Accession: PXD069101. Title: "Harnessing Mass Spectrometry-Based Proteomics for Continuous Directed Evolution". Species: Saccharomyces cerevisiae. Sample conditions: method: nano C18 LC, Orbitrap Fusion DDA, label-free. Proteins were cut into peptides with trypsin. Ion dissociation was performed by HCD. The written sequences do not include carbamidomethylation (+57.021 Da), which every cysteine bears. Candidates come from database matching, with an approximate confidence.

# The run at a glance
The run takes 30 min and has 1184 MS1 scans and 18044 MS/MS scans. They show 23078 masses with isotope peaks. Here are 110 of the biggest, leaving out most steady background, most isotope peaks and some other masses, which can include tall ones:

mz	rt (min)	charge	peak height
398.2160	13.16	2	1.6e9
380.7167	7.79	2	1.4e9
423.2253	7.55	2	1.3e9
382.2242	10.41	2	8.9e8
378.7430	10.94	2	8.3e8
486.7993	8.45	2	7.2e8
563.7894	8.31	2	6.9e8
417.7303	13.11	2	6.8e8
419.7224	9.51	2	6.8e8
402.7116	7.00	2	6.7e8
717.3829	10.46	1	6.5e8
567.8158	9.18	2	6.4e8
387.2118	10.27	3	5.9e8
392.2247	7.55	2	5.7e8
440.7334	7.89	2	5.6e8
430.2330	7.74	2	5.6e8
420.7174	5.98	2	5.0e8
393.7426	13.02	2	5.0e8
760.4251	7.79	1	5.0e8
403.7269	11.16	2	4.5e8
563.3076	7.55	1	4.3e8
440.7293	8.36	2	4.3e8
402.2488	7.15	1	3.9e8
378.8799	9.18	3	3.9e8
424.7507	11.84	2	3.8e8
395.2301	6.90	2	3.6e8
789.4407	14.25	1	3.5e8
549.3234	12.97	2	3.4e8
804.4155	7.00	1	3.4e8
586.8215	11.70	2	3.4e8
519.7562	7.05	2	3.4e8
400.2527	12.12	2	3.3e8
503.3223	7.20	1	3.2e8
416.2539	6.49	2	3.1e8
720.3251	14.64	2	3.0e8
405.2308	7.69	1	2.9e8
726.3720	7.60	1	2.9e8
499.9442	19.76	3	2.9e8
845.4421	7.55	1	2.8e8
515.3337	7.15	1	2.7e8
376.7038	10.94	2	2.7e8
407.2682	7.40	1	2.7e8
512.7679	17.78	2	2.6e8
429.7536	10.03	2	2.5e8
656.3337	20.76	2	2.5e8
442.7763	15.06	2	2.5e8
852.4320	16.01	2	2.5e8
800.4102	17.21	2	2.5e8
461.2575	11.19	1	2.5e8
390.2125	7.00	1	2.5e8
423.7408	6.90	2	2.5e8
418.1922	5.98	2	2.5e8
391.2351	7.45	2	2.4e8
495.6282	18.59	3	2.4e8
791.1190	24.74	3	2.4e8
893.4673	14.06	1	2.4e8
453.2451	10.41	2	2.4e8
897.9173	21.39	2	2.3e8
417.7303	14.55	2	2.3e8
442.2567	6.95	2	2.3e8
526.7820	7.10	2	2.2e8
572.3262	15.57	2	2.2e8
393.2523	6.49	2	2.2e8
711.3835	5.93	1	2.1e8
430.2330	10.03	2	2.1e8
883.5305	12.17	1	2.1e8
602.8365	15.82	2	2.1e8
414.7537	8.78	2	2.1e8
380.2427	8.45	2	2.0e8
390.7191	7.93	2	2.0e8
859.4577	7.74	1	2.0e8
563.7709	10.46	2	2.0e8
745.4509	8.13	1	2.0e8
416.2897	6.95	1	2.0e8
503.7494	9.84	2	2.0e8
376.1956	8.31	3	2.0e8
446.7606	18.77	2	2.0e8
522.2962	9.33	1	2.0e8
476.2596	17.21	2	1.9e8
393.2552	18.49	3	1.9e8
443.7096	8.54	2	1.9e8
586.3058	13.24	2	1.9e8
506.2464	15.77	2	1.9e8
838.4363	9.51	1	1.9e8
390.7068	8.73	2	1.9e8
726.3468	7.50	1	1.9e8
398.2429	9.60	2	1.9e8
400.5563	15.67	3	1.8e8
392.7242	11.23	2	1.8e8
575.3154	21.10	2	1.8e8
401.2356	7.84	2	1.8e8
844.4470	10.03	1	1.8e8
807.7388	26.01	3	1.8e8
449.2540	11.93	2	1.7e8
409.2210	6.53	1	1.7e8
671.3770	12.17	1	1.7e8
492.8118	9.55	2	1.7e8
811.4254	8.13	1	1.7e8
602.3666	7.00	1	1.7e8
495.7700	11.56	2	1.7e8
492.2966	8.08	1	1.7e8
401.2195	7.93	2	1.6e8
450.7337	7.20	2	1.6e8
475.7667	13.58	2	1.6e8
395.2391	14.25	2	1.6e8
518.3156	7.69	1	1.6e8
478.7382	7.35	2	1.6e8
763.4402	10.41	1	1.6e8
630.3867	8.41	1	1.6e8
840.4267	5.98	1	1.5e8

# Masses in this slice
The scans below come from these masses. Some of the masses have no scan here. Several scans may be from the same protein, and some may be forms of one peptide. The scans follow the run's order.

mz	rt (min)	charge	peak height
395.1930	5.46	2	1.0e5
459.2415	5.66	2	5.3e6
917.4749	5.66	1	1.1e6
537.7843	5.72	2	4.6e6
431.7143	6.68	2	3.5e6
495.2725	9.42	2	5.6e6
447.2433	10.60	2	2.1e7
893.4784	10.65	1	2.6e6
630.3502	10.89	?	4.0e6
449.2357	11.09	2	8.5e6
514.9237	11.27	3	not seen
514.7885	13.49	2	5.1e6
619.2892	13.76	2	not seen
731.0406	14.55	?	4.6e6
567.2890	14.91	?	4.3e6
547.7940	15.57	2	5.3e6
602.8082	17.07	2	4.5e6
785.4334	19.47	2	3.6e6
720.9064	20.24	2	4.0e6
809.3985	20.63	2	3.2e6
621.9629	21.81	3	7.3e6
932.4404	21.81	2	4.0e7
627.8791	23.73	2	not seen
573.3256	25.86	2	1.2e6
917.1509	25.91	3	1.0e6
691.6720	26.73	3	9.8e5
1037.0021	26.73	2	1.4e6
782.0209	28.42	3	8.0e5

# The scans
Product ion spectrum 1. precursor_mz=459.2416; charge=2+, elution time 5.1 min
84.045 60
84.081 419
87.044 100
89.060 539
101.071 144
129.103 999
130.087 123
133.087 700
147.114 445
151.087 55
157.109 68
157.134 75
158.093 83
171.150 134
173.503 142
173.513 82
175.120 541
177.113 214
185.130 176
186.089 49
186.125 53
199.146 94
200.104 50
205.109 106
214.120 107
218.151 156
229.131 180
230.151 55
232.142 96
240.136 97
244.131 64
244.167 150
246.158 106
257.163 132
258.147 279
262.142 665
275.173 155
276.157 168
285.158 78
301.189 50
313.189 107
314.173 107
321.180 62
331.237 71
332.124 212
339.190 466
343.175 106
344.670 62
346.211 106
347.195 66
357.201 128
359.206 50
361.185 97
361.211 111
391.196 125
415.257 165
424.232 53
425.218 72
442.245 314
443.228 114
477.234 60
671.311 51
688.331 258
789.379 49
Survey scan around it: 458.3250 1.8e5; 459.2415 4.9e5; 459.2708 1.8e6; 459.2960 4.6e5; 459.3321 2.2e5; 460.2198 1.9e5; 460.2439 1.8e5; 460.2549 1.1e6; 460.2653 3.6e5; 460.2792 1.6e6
Suggested sequence: KTPNGEGSK
ID confidence: very likely
Peak labels: 147.11: y1 | 477.23: y5 | 688.33: y7 | 344.67: y7(2+) | 789.38: y8 | 230.15: b2 | 129.10: y1-H2O | 130.09: y1-NH3 | 671.31: y7-NH3 | 84.05: E-H2O immonium | 84.08: K-NH3 immonium

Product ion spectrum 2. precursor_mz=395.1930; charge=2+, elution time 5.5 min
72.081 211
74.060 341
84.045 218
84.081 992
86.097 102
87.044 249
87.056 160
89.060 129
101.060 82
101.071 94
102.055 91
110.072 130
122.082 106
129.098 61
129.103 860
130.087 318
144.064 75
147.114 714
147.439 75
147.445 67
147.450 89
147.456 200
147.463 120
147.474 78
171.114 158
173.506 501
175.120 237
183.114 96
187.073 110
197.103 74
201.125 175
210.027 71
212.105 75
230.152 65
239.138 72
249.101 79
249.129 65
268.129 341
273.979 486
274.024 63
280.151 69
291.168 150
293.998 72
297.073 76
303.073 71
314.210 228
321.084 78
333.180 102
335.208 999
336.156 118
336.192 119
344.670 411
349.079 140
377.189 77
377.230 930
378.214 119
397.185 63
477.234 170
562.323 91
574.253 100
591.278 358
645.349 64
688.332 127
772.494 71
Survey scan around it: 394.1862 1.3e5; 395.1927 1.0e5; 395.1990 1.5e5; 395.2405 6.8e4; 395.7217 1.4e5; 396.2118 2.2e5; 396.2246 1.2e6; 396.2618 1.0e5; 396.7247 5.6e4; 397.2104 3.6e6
Against scan 1, the neutral mass is about 128.10 Da lighter. The peaks in common include scan 1's y1, y5, y7 and y7(2+).
Suggested sequence: TPNGEGSK
ID confidence: near certain
Peak labels: 147.11: y1 | 291.17: y3 | 477.23: y5 | 591.28: y6 | 688.33: y7 | 344.67: y7(2+) | 129.10: y1-H2O | 130.09: y1-NH3 | 574.25: y6-NH3 | 336.16: y7-NH3(2+) | 74.06: a1 | 171.11: a2 | 84.05: E-H2O immonium | 84.08: K-NH3 immonium | 87.06: N immonium | 102.06: E immonium

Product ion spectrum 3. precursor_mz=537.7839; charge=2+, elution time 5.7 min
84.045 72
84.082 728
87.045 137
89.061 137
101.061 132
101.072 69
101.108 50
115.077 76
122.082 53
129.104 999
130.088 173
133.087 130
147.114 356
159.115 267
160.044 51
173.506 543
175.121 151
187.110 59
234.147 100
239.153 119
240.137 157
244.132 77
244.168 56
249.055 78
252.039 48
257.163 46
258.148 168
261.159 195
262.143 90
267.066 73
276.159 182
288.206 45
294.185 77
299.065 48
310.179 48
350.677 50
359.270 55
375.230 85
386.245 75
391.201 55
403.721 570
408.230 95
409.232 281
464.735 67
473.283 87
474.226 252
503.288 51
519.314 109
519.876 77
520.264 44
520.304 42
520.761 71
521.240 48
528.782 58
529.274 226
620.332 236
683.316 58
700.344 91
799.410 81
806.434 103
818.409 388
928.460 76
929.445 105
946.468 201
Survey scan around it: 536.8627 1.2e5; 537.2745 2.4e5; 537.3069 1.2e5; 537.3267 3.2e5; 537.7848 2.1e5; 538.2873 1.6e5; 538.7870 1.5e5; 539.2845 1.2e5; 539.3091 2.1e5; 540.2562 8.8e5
Suggested sequence: KQSNNQVEK
ID confidence: near certain
Peak labels: 147.11: y1 | 276.16: y2 | 375.23: y3 | 503.29: y4 | 818.41: y7 | 946.47: y8 | 257.16: b2 | 700.34: b6 | 350.68: b6(2+) | 799.41: b7 | 928.46: b8 | 464.74: b8(2+) | 129.10: y1-H2O | 130.09: y1-NH3 | 258.15: y2-H2O | 929.45: y8-NH3 | 239.15: b2-H2O | 240.14: b2-NH3 | 683.32: b6-NH3 | 391.20: b7-H2O(2+) | 101.11: a1 | 528.78: prec-H2O(2+) | 529.27: prec-NH3(2+) | 84.05: E-H2O immonium | 84.08: K-NH3 immonium | 101.07: Q immonium

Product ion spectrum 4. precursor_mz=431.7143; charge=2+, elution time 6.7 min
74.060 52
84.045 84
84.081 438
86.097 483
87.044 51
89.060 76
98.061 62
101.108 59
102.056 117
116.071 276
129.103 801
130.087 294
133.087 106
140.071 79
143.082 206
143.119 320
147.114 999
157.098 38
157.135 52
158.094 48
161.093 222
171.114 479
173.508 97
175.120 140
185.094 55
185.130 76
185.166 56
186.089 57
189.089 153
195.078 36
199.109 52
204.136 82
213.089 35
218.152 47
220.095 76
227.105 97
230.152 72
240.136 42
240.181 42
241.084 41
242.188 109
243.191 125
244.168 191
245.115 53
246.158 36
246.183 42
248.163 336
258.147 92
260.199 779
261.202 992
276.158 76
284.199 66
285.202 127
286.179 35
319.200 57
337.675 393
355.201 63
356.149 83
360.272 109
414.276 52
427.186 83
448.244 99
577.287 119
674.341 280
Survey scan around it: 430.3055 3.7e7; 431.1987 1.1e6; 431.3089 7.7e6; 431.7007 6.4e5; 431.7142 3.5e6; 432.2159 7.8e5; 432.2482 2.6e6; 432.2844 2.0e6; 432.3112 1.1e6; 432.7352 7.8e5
Suggested sequence: STPEEATK
ID confidence: near certain
Peak labels: 147.11: y1 | 248.16: y2 | 319.20: y3 | 448.24: y4 | 577.29: y5 | 674.34: y6 | 337.68: y6(2+) | 189.09: b2 | 129.10: y1-H2O | 130.09: y1-NH3 | 230.15: y2-H2O | 161.09: a2 | 258.15: a3 | 356.15: internal PEE | 427.19: internal PEEA | 74.06: T immonium | 84.05: E-H2O immonium | 84.08: K-NH3 immonium | 101.11: K immonium | 102.06: E immonium

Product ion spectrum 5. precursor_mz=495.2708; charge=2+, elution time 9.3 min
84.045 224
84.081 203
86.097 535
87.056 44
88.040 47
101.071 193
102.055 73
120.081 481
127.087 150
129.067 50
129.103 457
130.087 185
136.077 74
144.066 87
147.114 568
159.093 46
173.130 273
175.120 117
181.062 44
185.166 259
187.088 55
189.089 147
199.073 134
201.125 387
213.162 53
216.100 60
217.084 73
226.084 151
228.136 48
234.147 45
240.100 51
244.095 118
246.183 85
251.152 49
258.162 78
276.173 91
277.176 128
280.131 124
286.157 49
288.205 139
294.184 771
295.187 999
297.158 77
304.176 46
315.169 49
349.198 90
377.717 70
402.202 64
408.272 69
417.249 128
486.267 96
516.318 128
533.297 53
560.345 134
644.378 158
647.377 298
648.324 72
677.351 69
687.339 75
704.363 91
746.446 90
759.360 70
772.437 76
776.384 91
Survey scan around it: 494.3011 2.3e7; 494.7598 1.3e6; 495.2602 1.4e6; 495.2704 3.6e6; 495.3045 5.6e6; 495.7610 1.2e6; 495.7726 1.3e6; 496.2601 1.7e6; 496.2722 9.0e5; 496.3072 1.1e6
Suggested sequence: ENVSSNIVK
ID confidence: near certain
Peak labels: 147.11: y1 | 246.18: y2 | 560.35: y5 | 647.38: y6 | 746.45: y7 | 244.10: b2 | 129.10: y1-H2O | 130.09: y1-NH3 | 226.08: b2-H2O | 102.06: a1 | 216.10: a2 | 315.17: a3 | 486.27: prec-H2O(2+) | 402.20: internal SSNI | 84.05: E-H2O immonium | 84.08: K-NH3 immonium | 86.10: L/I immonium | 87.06: N immonium

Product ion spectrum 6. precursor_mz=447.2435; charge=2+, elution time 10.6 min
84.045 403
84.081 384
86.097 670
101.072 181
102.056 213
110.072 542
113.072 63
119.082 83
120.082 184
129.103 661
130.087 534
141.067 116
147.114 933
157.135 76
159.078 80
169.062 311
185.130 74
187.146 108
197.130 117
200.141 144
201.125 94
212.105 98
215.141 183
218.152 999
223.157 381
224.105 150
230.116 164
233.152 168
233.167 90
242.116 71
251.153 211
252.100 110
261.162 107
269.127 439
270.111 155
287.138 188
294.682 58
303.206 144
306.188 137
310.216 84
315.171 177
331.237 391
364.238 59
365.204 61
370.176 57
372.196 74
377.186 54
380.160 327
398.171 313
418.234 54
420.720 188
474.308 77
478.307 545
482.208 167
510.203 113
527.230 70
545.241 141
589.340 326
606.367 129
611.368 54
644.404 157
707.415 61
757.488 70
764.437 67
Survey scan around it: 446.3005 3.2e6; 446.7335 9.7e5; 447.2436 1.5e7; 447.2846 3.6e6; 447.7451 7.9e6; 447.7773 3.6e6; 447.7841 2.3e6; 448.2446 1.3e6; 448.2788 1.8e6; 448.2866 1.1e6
Suggested sequence: EGTQFLAK
ID confidence: near certain
Peak labels: 147.11: y1 | 218.15: y2 | 331.24: y3 | 478.31: y4 | 606.37: y5 | 707.42: y6 | 764.44: y7 | 129.10: y1-H2O | 130.09: y1-NH3 | 200.14: y2-H2O | 201.13: y2-NH3 | 589.34: y5-NH3 | 169.06: b2-H2O | 270.11: b3-H2O | 398.17: b4-H2O | 545.24: b5-H2O | 102.06: a1 | 159.08: a2 | 157.14: internal LA-CO | 185.13: internal LA | 212.11: internal TQ-H2O | 230.12: internal TQ | 233.17: internal FL-CO | 261.16: internal FL | 269.13: internal GTQ-H2O | 287.14: internal GTQ | 377.19: internal TQF | 84.05: E-H2O immonium | 84.08: K-NH3 immonium | 86.10: L/I immonium | 101.07: Q immonium | 120.08: F immonium
Probably co-isolated: HIIIDGVK/2 at m/z 447.78, with 251.15: b2 | 303.21: y3 | 364.24: b3 | 418.23: y4 | 644.40: y6 | 757.49: y7

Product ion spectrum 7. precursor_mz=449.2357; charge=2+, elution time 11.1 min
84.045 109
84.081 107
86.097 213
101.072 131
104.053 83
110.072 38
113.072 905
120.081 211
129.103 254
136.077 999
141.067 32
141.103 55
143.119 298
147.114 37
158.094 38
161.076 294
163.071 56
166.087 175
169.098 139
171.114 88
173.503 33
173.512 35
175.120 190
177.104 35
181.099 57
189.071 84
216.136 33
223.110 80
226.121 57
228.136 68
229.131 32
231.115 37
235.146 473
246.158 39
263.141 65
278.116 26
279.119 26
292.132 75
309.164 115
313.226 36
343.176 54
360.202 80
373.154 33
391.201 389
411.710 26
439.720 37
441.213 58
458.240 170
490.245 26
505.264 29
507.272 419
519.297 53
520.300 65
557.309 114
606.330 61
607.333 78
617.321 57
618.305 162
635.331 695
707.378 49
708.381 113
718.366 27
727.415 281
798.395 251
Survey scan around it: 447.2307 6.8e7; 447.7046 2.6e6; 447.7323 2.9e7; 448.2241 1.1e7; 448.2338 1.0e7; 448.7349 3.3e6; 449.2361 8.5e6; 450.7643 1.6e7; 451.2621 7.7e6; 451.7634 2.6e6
Suggested sequence: VYQFNAR
ID confidence: near certain
Peak labels: 175.12: y1 | 246.16: y2 | 360.20: y3 | 507.27: y4 | 635.33: y5 | 798.40: y6 | 263.14: b2 | 391.20: b3 | 158.09: y1-NH3 | 229.13: y2-NH3 | 343.18: y3-NH3 | 490.25: y4-NH3 | 618.31: y5-NH3 | 235.15: a2 | 292.13: internal YQ | 84.05: Q-NH3 immonium | 101.07: Q immonium | 120.08: F immonium | 136.08: Y immonium

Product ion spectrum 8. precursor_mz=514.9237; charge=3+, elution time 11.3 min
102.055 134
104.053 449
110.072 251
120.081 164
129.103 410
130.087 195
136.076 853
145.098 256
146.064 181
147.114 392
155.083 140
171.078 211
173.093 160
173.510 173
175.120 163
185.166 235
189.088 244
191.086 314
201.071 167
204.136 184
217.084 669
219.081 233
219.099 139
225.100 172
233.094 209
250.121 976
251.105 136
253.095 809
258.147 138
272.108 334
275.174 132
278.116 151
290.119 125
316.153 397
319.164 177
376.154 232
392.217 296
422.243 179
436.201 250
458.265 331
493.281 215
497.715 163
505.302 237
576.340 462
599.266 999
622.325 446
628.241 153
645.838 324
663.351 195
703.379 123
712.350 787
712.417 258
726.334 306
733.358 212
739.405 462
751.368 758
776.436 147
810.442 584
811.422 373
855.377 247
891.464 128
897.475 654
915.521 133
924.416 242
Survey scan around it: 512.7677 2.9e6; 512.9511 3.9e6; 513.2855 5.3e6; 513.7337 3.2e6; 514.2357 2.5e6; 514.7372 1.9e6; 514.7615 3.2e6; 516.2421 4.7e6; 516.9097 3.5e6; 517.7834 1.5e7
Suggested sequence: DHPYDPEKDSVLK
ID confidence: very likely
Peak labels: 147.11: y1 | 915.52: y8 | 458.27: y8(2+) | 645.84: y11(2+) | 253.10: b2 | 628.24: b5 | 129.10: y1-H2O | 130.09: y1-NH3 | 225.10: a2 | 102.06: E immonium | 110.07: H immonium | 136.08: Y immonium
Probably co-isolated: MSAYAISASK/2 at m/z 514.76, with 219.08: b2 | 290.12: b3 | 392.22: y4 | 505.30: y5 | 576.34: y6 | 739.41: y7 | 810.44: y8 | 897.48: y9

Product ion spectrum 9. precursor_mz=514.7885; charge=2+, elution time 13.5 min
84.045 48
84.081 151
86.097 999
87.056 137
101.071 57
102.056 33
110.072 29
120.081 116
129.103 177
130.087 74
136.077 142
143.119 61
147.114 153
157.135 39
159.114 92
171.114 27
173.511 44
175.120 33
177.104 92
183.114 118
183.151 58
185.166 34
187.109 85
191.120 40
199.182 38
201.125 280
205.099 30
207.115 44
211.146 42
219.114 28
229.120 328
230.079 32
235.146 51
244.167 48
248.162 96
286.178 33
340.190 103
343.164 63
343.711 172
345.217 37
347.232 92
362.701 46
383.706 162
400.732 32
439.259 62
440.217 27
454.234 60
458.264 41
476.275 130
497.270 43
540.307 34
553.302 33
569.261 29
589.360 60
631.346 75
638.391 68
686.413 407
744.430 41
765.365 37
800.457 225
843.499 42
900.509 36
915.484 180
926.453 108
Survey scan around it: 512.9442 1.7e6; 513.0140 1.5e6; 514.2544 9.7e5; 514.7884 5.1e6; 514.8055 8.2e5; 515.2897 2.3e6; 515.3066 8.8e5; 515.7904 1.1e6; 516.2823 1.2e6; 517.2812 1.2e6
Suggested sequence: LDNPIEVTK
ID confidence: near certain
Peak labels: 147.11: y1 | 248.16: y2 | 347.23: y3 | 476.28: y4 | 589.36: y5 | 686.41: y6 | 343.71: y6(2+) | 800.46: y7 | 400.73: y7(2+) | 915.48: y8 | 229.12: b2 | 343.16: b3 | 440.22: b4 | 553.30: b5 | 129.10: y1-H2O | 130.09: y1-NH3 | 458.26: y4-H2O | 286.18: y5-H2O(2+) | 201.13: a2 | 183.15: internal PI-CO | 211.15: internal PI | 230.08: internal DN | 340.19: internal PIE | 439.26: internal PIEV | 454.23: internal NPIE | 540.31: internal PIEVT | 84.05: E-H2O immonium | 84.08: K-NH3 immonium | 86.10: L/I immonium | 87.06: N immonium | 102.06: E immonium

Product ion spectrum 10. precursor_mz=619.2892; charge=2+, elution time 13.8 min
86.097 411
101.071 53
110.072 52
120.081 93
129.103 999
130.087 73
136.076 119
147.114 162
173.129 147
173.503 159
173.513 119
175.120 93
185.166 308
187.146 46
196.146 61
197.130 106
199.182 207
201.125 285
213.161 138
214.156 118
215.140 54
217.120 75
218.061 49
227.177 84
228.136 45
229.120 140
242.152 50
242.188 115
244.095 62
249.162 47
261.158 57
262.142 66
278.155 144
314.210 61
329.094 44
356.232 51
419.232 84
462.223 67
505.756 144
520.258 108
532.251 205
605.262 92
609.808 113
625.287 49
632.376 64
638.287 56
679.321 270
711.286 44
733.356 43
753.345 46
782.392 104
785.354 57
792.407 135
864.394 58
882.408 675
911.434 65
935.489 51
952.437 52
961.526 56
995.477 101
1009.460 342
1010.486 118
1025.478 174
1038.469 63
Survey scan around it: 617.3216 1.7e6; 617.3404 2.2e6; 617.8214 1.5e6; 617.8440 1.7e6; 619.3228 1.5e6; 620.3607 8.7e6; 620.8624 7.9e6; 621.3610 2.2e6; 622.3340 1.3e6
Suggested sequence: VEGCLFGNGER
ID confidence: near certain
Peak labels: 175.12: y1 | 532.25: y5 | 679.32: y6 | 792.41: y7 | 952.44: y8 | 1009.46: y9 | 229.12: b2 | 201.13: a2 | 86.10: L/I immonium | 120.08: F immonium

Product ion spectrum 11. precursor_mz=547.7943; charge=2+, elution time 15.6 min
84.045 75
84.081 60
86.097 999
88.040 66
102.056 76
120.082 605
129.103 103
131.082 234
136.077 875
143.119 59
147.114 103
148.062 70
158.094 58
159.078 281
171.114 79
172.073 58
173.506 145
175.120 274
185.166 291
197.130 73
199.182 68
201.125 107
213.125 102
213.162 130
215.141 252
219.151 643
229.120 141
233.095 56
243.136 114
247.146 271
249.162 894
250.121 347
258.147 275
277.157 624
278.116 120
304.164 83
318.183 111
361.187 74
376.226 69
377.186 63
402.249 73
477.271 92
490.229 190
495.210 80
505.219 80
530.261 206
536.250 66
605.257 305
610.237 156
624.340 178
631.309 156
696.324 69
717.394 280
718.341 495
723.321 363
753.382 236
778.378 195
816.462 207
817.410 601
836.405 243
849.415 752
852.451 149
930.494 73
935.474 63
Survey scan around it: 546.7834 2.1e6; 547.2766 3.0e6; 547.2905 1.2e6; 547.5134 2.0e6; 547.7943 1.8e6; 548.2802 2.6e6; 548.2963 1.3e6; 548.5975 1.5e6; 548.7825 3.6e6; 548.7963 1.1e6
Suggested sequence: ELVEFSSGVK
ID confidence: very likely
Peak labels: 147.11: y1 | 477.27: y5 | 624.34: y6 | 753.38: y7 | 852.45: y8 | 243.14: b2 | 129.10: y1-H2O | 304.16: y6-NH3(2+) | 102.06: a1 | 215.14: a2 | 84.05: E-H2O immonium | 84.08: K-NH3 immonium | 86.10: L/I immonium | 120.08: F immonium

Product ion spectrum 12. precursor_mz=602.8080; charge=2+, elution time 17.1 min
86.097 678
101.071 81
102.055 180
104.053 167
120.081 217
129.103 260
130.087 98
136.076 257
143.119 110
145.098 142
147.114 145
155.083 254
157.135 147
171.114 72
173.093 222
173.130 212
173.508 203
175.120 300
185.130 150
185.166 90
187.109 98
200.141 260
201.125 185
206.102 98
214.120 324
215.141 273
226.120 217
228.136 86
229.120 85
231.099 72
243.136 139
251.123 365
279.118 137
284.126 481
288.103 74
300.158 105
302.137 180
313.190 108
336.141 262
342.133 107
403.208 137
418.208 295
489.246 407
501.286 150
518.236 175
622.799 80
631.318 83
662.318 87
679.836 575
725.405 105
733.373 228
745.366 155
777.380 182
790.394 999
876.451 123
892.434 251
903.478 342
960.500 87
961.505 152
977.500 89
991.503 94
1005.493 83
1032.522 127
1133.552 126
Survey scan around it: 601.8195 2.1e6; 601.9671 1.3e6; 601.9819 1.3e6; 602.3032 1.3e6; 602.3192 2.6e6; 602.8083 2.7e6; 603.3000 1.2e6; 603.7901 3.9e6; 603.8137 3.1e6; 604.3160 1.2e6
Suggested sequence: ATELGMLAGADR
ID confidence: near certain
Peak labels: 175.12: y1 | 418.21: y4 | 489.25: y5 | 733.37: y7 | 790.39: y8 | 903.48: y9 | 1032.52: y10 | 173.09: b2 | 302.14: b3 | 155.08: b2-H2O | 284.13: b3-H2O | 145.10: a2 | 300.16: internal ELG | 313.19: internal LAGA | 86.10: L/I immonium | 102.06: E immonium | 104.05: M immonium

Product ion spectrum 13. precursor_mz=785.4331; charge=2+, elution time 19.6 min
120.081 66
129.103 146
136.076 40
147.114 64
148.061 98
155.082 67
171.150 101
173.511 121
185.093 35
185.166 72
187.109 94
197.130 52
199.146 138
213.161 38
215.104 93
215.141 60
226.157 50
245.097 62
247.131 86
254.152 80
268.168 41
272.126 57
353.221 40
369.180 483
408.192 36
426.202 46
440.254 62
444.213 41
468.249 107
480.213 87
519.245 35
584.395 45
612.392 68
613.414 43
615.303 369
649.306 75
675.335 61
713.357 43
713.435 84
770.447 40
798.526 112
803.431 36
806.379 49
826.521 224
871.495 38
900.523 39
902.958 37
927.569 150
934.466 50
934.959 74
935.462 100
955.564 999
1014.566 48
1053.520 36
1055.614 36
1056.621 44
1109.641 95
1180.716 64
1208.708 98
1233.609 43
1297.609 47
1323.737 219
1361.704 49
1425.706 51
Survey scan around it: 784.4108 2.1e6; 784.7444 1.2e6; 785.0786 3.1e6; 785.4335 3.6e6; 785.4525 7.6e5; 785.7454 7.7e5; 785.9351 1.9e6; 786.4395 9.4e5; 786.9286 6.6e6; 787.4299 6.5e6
Suggested sequence: RITQITIEPGVDVE
ID confidence: near certain
Peak labels: 148.06: y1 | 247.13: y2 | 615.30: y6 | 612.39: b5 | 713.44: b6 | 826.52: b7 | 955.56: b8 | 1109.64: b10 | 1208.71: b11 | 1323.74: b12 | 584.40: a5 | 798.53: a7 | 927.57: a8 | 1180.72: a11 | 254.15: internal PGV | 272.13: internal GVD | 369.18: internal PGVD | 468.25: internal PGVDV

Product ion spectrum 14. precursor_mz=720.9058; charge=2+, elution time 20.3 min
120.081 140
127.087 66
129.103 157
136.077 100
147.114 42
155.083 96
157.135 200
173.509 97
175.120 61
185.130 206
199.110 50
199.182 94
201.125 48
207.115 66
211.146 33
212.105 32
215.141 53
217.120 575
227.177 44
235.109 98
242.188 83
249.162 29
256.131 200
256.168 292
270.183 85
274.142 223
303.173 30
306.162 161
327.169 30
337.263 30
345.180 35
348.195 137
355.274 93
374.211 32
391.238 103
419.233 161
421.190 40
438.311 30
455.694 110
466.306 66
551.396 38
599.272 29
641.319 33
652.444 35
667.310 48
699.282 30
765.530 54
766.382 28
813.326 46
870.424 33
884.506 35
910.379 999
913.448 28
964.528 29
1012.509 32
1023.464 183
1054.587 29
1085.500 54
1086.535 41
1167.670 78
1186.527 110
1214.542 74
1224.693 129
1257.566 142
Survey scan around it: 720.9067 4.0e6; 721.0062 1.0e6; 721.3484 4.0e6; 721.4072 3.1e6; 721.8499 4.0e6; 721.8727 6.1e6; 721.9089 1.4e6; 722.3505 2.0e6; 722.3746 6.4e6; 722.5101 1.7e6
Suggested sequence: IALLDIQDITQPT
ID confidence: long shot
Peak labels: 217.12: y2 | 345.18: y3 | 185.13: b2 | 1224.69: b11 | 199.11: y2-H2O | 327.17: y3-H2O | 1012.51: y9-H2O | 157.14: a2

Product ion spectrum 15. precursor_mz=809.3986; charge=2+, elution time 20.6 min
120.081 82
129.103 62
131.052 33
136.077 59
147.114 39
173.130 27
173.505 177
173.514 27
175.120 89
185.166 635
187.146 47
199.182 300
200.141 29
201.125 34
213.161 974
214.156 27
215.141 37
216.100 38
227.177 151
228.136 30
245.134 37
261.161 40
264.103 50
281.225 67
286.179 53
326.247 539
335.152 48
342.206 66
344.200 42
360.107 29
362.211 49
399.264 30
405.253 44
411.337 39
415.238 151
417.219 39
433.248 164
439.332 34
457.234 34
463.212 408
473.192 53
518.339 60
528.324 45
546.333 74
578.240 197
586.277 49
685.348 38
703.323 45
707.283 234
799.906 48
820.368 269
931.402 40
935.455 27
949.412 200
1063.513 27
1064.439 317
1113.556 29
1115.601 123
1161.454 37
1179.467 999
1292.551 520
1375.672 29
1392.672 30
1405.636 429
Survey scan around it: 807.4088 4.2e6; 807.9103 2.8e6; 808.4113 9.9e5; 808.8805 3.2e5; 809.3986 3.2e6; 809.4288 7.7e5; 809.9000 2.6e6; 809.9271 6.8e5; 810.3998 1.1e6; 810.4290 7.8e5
Suggested sequence: IVLIDDELEDGACR
ID confidence: near certain
Peak labels: 175.12: y1 | 335.15: y2 | 463.21: y4 | 578.24: y5 | 707.28: y6 | 820.37: y7 | 949.41: y8 | 1064.44: y9 | 1179.47: y10 | 1292.55: y11 | 1405.64: y12 | 703.32: y12(2+) | 213.16: b2 | 326.25: b3 | 439.33: b4 | 931.40: y8-H2O | 1161.45: y10-H2O | 185.17: a2 | 411.34: a4 | 199.18: internal LI-CO | 227.18: internal LI | 342.21: internal LID | 360.11: internal DDE | 457.23: internal LIDD | 473.19: internal IDDE

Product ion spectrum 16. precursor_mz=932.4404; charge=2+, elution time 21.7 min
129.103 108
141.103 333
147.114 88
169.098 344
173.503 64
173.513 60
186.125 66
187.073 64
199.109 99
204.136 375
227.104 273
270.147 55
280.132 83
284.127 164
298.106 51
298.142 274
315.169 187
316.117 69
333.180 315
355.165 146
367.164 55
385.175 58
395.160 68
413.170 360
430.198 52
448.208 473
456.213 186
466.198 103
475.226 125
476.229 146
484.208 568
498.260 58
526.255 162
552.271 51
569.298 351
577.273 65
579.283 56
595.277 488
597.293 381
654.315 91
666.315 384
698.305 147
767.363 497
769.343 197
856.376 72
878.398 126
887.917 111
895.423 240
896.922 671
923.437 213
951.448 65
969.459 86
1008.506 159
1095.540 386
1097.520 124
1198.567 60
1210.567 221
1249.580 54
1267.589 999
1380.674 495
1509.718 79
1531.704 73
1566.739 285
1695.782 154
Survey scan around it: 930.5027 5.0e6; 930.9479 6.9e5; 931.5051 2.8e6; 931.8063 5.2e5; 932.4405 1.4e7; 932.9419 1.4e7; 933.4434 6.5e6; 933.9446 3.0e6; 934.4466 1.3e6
Suggested sequence: APEGELGDSLQTAFDEGK
ID confidence: near certain
Peak labels: 147.11: y1 | 204.14: y2 | 333.18: y3 | 448.21: y4 | 595.28: y5 | 666.32: y6 | 767.36: y7 | 895.42: y8 | 1008.51: y9 | 1095.54: y10 | 1210.57: y11 | 1267.59: y12 | 1380.67: y13 | 1509.72: y14 | 1566.74: y15 | 1695.78: y16 | 896.92: y17(2+) | 169.10: b2 | 298.14: b3 | 355.17: b4 | 484.21: b5 | 597.29: b6 | 654.32: b7 | 769.34: b8 | 856.38: b9 | 969.46: b10 | 1097.52: b11 | 1198.57: b12 | 1531.70: b15 | 129.10: y1-H2O | 186.13: y2-H2O | 315.17: y3-H2O | 430.20: y4-H2O | 878.40: y8-NH3 | 1249.58: y12-H2O | 887.92: y17-H2O(2+) | 280.13: b3-H2O | 466.20: b5-H2O | 579.28: b6-H2O | 951.45: b10-H2O | 141.10: a2 | 270.15: a3 | 456.21: a5 | 569.30: a6 | 923.44: prec-H2O(2+) | 187.07: internal EG | 199.11: internal PE-CO | 227.10: internal PE | 284.13: internal PEG | 298.11: internal EGE-H2O | 316.12: internal EGE | 413.17: internal PEGE | 526.26: internal PEGEL

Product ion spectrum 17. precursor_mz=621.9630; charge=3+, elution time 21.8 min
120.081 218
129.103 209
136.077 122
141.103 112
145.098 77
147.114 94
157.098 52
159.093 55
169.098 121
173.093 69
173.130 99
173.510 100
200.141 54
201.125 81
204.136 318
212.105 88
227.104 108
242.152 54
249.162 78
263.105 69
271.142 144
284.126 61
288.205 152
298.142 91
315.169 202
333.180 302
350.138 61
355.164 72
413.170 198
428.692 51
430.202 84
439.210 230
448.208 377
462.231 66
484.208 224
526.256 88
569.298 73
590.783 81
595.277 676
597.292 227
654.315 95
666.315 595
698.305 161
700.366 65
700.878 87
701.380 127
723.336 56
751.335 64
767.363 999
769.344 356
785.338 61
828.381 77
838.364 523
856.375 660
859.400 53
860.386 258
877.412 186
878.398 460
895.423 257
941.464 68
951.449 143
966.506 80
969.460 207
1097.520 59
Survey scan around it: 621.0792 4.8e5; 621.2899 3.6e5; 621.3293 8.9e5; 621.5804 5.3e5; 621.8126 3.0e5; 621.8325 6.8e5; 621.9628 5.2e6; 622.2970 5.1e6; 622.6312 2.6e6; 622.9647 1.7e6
The same neutral mass as scan 16, in a different charge state and at about the same time. Shared peaks include scan 16's y1, y2, y3, y4, y5, y6, y7 and y8.
Suggested sequence: APEGELGDSLQTAFDEGK
ID confidence: very likely
Close rivals: PAEGELGDSLQTAFDEGK - long shot
The peaks leave doubt about the order of one residue pair.
Peak labels for the leading candidate: 147.11: y1 | 204.14: y2 | 333.18: y3 | 448.21: y4 | 595.28: y5 | 666.32: y6 | 767.36: y7 | 895.42: y8 | 169.10: b2 | 298.14: b3 | 355.16: b4 | 484.21: b5 | 597.29: b6 | 654.32: b7 | 769.34: b8 | 856.38: b9 | 969.46: b10 | 1097.52: b11 | 129.10: y1-H2O | 315.17: y3-H2O | 430.20: y4-H2O | 877.41: y8-H2O | 878.40: y8-NH3 | 439.21: y8-H2O(2+) | 751.34: b8-H2O | 838.36: b9-H2O | 951.45: b10-H2O | 141.10: a2 | 569.30: a6 | 828.38: a9 | 941.46: a10 | 145.10: internal TA-CO | 173.09: internal TA | 173.13: internal SL-CO | 201.13: internal SL | 227.10: internal PE | 242.15: internal LQ | 263.11: internal FD | 284.13: internal PEG | 413.17: internal PEGE | 526.26: internal PEGEL | 120.08: F immonium

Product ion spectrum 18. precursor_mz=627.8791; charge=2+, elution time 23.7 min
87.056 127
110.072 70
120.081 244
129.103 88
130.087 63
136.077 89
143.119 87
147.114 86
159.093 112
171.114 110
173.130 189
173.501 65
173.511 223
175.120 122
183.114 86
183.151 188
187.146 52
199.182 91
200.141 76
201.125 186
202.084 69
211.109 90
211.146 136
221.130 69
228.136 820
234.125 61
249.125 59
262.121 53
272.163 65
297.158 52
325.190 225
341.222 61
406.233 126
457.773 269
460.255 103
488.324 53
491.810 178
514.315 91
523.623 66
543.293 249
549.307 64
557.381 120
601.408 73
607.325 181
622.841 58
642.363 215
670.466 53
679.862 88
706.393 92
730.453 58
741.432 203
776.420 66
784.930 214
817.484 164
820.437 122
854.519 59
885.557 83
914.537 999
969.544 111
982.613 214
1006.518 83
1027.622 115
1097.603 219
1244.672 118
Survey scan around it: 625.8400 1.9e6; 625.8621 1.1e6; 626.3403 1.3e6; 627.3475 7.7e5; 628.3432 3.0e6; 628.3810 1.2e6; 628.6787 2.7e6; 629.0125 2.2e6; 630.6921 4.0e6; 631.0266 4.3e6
Suggested sequence: LNLPSEISIIR
ID confidence: near certain
Peak labels: 175.12: y1 | 488.32: y4 | 601.41: y5 | 730.45: y6 | 817.48: y7 | 914.54: y8 | 457.77: y8(2+) | 1027.62: y9 | 514.32: y9(2+) | 228.14: b2 | 341.22: b3 | 211.11: b2-NH3 | 200.14: a2 | 325.19: internal NLP | 87.06: N immonium

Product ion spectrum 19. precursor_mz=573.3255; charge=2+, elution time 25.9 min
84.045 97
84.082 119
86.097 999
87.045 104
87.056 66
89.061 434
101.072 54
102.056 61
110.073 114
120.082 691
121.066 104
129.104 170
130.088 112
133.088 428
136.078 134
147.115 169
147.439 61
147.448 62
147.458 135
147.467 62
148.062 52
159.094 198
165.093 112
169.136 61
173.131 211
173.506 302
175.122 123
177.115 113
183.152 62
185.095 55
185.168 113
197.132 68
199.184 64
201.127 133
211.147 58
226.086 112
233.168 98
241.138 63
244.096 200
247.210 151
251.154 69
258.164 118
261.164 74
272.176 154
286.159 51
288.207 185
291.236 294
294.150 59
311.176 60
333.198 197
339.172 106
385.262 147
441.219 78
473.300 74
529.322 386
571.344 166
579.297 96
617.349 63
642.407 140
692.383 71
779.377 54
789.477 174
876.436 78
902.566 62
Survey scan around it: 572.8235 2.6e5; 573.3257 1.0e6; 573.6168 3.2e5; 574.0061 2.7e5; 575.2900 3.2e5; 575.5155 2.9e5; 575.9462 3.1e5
Suggested sequence: ENLFLPVWK
ID confidence: near certain
Peak labels: 147.12: y1 | 333.20: y2 | 529.32: y4 | 642.41: y5 | 789.48: y6 | 902.57: y7 | 244.10: b2 | 129.10: y1-H2O | 130.09: y1-NH3 | 226.09: b2-H2O | 339.17: b3-H2O | 102.06: a1 | 84.05: E-H2O immonium | 84.08: K-NH3 immonium | 86.10: L/I immonium | 87.06: N immonium | 120.08: F immonium | 159.09: W immonium

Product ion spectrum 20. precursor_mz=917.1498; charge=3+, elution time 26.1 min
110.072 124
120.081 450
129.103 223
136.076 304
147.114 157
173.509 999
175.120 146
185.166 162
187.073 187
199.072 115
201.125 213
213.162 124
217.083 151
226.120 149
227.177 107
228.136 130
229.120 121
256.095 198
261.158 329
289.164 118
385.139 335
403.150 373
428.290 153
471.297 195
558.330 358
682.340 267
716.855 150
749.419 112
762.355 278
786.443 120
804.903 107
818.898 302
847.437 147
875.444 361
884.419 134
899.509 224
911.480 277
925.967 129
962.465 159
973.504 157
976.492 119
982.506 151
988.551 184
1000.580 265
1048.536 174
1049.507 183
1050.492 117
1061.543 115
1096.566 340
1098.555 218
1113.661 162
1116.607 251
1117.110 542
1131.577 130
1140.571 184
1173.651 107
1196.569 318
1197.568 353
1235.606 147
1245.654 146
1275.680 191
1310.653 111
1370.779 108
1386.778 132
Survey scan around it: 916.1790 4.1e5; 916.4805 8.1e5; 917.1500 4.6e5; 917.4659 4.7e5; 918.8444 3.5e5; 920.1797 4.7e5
Suggested sequence: DISEARPDITHQCLLTLLDSPINK
ID confidence: near certain
Peak labels: 147.11: y1 | 261.16: y2 | 471.30: y4 | 558.33: y5 | 786.44: y7 | 1000.58: y9 | 1113.66: y10 | 1386.78: y12 | 229.12: b2 | 884.42: b8 | 1098.56: b10 | 1235.61: b11 | 682.34: b12(2+) | 762.36: b13(2+) | 818.90: b14(2+) | 875.44: b15(2+) | 925.97: b16(2+) | 982.51: b17(2+) | 1096.57: b19(2+) | 129.10: y1-H2O | 973.50: b17-H2O(2+) | 1131.58: b20-NH3(2+) | 201.13: a2 | 911.48: prec-NH3(3+) | 110.07: H immonium

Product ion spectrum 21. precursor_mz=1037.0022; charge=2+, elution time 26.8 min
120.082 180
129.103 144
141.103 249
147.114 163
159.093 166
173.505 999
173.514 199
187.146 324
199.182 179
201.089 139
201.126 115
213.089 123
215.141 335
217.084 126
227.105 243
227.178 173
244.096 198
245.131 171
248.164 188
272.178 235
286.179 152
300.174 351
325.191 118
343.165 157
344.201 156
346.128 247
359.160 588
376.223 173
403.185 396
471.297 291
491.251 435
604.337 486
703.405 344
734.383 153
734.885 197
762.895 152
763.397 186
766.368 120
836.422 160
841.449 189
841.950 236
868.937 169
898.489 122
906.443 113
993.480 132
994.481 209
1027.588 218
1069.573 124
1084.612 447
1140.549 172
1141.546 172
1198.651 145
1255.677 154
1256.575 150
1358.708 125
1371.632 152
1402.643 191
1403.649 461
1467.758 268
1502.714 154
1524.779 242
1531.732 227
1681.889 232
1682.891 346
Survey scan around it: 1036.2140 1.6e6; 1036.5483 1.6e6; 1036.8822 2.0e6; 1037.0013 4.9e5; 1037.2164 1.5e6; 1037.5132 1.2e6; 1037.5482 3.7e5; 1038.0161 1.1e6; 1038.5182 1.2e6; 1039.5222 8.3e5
Suggested sequence: LLSEEVFDFSAEQMTQAK
ID confidence: very likely
Peak labels: 147.11: y1 | 906.44: y8 | 993.48: y9 | 1140.55: y10 | 1402.64: y12 | 227.18: b2 | 129.10: y1-H2O | 201.13: y2-NH3 | 199.18: a2 | 120.08: F immonium | 1141.55: y10 M+1

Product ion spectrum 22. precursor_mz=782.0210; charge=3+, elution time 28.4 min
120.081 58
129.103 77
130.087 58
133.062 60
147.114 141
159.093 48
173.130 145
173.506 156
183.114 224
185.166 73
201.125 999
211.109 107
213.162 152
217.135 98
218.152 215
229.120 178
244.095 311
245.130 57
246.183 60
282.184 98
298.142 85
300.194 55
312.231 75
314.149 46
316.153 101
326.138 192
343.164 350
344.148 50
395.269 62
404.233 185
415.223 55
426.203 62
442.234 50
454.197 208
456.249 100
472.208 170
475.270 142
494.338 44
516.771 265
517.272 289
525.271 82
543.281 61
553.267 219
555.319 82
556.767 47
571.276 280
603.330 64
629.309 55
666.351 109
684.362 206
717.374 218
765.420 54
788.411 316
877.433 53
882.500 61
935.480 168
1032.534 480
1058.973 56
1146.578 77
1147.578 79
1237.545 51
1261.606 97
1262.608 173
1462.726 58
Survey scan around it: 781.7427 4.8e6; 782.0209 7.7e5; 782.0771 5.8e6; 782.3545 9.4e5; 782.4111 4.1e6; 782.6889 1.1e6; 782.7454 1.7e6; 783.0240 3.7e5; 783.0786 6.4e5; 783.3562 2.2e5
Suggested sequence: DIDDGFLSLMNMDGDTKDDVK
ID confidence: very likely
Peak labels: 147.11: y1 | 246.18: y2 | 877.43: y8 | 1237.55: y11 | 229.12: b2 | 344.15: b3 | 129.10: y1-H2O | 130.09: y1-NH3 | 211.11: b2-H2O | 326.14: b3-H2O | 201.13: a2 | 316.15: a3 | 120.08: F immonium

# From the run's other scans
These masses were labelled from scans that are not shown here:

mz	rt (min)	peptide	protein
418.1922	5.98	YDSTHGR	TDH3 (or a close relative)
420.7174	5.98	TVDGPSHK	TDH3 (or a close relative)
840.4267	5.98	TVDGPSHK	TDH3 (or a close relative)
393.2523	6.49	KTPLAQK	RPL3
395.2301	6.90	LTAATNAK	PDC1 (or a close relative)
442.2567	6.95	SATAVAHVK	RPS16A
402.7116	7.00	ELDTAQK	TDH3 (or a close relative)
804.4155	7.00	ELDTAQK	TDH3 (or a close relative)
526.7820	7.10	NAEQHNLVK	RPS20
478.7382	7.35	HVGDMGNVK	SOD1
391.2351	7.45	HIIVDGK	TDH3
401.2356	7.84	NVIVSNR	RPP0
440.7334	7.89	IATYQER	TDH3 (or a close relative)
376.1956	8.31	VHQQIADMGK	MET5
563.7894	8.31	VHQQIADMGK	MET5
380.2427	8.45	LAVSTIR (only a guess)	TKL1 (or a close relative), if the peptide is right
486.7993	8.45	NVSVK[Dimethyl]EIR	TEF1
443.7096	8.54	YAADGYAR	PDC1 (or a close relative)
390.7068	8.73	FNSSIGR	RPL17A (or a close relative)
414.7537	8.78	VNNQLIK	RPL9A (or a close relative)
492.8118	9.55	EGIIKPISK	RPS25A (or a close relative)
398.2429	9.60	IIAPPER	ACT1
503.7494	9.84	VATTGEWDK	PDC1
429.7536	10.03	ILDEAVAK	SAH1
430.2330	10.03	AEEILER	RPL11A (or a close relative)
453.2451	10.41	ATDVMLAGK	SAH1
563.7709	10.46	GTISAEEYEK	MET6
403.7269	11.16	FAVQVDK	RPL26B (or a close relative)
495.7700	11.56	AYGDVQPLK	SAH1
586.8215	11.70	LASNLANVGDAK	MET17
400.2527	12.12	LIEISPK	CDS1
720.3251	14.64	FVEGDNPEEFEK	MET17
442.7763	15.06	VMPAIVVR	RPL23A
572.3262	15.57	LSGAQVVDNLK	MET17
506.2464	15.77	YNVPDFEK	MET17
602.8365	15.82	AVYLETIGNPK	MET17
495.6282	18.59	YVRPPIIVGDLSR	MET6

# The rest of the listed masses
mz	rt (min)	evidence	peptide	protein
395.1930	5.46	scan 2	TPNGEGSK	RPS20
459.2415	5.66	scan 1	KTPNGEGSK	RPS20
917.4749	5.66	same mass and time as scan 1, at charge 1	KTPNGEGSK	RPS20
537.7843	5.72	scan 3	KQSNNQVEK	SSS1
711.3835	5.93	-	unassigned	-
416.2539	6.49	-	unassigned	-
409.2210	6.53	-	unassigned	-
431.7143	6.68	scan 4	STPEEATK	PAB1
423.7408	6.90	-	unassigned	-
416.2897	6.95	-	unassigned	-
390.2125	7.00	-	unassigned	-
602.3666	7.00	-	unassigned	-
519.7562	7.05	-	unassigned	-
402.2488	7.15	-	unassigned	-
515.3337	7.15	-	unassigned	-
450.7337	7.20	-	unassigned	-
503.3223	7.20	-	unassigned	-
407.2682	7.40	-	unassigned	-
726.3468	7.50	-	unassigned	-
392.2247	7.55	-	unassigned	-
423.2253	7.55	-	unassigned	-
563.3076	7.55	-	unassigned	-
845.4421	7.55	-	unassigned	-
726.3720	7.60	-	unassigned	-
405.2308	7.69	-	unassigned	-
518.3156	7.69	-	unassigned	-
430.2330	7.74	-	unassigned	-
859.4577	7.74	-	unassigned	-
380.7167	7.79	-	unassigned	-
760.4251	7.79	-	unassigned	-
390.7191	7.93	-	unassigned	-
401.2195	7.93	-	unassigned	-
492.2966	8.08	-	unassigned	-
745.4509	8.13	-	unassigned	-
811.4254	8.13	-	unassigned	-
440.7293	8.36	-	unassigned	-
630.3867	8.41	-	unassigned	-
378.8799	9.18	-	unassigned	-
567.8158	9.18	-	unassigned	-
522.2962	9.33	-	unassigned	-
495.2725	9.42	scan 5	ENVSSNIVK	RPS20
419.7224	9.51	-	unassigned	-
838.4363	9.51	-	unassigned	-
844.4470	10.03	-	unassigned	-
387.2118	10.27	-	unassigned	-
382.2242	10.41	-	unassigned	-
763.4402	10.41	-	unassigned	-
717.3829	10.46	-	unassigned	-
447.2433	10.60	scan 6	EGTQFLAK	SSS1
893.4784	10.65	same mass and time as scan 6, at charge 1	EGTQFLAK	SSS1
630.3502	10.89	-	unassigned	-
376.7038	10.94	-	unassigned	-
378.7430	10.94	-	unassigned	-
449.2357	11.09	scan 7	VYQFNAR	SQT1
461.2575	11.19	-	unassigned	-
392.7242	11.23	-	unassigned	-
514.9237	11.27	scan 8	DHPYDPEKDSVLK	VMA7
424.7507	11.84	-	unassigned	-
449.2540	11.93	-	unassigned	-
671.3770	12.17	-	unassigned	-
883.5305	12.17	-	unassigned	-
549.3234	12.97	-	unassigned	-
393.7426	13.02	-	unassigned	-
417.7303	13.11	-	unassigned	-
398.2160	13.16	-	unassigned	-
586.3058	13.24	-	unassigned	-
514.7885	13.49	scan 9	LDNPIEVTK	GRS1
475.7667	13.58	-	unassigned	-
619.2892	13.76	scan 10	VEGCLFGNGER	LEU4 (or a close relative)
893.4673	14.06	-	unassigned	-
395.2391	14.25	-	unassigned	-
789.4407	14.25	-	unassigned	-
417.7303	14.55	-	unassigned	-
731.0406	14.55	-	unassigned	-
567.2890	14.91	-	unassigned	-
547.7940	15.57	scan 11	ELVEFSSGVK	ATP1
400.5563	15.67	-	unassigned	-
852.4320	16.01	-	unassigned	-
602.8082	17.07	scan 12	ATELGMLAGADR	LEU4 (or a close relative)
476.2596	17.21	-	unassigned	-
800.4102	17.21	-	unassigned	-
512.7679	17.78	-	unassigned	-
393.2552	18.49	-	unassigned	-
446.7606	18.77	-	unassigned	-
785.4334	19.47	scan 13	RITQITIEPGVDVE	RPS20
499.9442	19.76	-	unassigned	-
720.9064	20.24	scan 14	IALLDIQDITQPT (only a guess)	IKI3, if the peptide is right
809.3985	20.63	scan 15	IVLIDDELEDGACR	CDC48
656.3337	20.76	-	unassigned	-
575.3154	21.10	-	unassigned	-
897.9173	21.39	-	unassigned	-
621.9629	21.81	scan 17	APEGELGDSLQTAFDEGK	HYP2
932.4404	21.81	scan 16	APEGELGDSLQTAFDEGK	HYP2
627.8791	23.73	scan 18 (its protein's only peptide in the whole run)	LNLPSEISIIR	ISN1 (rests on one peptide)
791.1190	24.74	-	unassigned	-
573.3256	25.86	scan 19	ENLFLPVWK	NCL1
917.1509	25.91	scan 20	DISEARPDITHQCLLTLLDSPINK	EMG1
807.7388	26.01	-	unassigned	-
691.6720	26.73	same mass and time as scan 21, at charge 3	LLSEEVFDFSAEQMTQAK	CRM1
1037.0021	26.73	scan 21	LLSEEVFDFSAEQMTQAK	CRM1
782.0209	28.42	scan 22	DIDDGFLSLMNMDGDTKDDVK	HYP2

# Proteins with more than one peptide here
- Scans 1, 2, 5 and 13: 4 peptides of Small ribosomal subunit protein uS10 (RPS20, P38701). These scans cover residues 35-43, 69-77 and 102-115 of its 121 residues.
- Scans 3 and 6: 2 peptides of Protein transport protein SSS1 (SSS1, P35179). These scans cover residues 12-20 and 31-38 of its 80 residues.
- Scans 10 and 12: 2 peptides of 2-isopropylmalate synthase (LEU4, P06208). These scans cover residues 286-308 of its 619 residues. Each could also come from a close relative.
- Scans 16, 17 and 22: 2 peptides of Eukaryotic translation initiation factor 5A-1 (HYP2, P23301). These scans cover residues 94-132 of its 157 residues.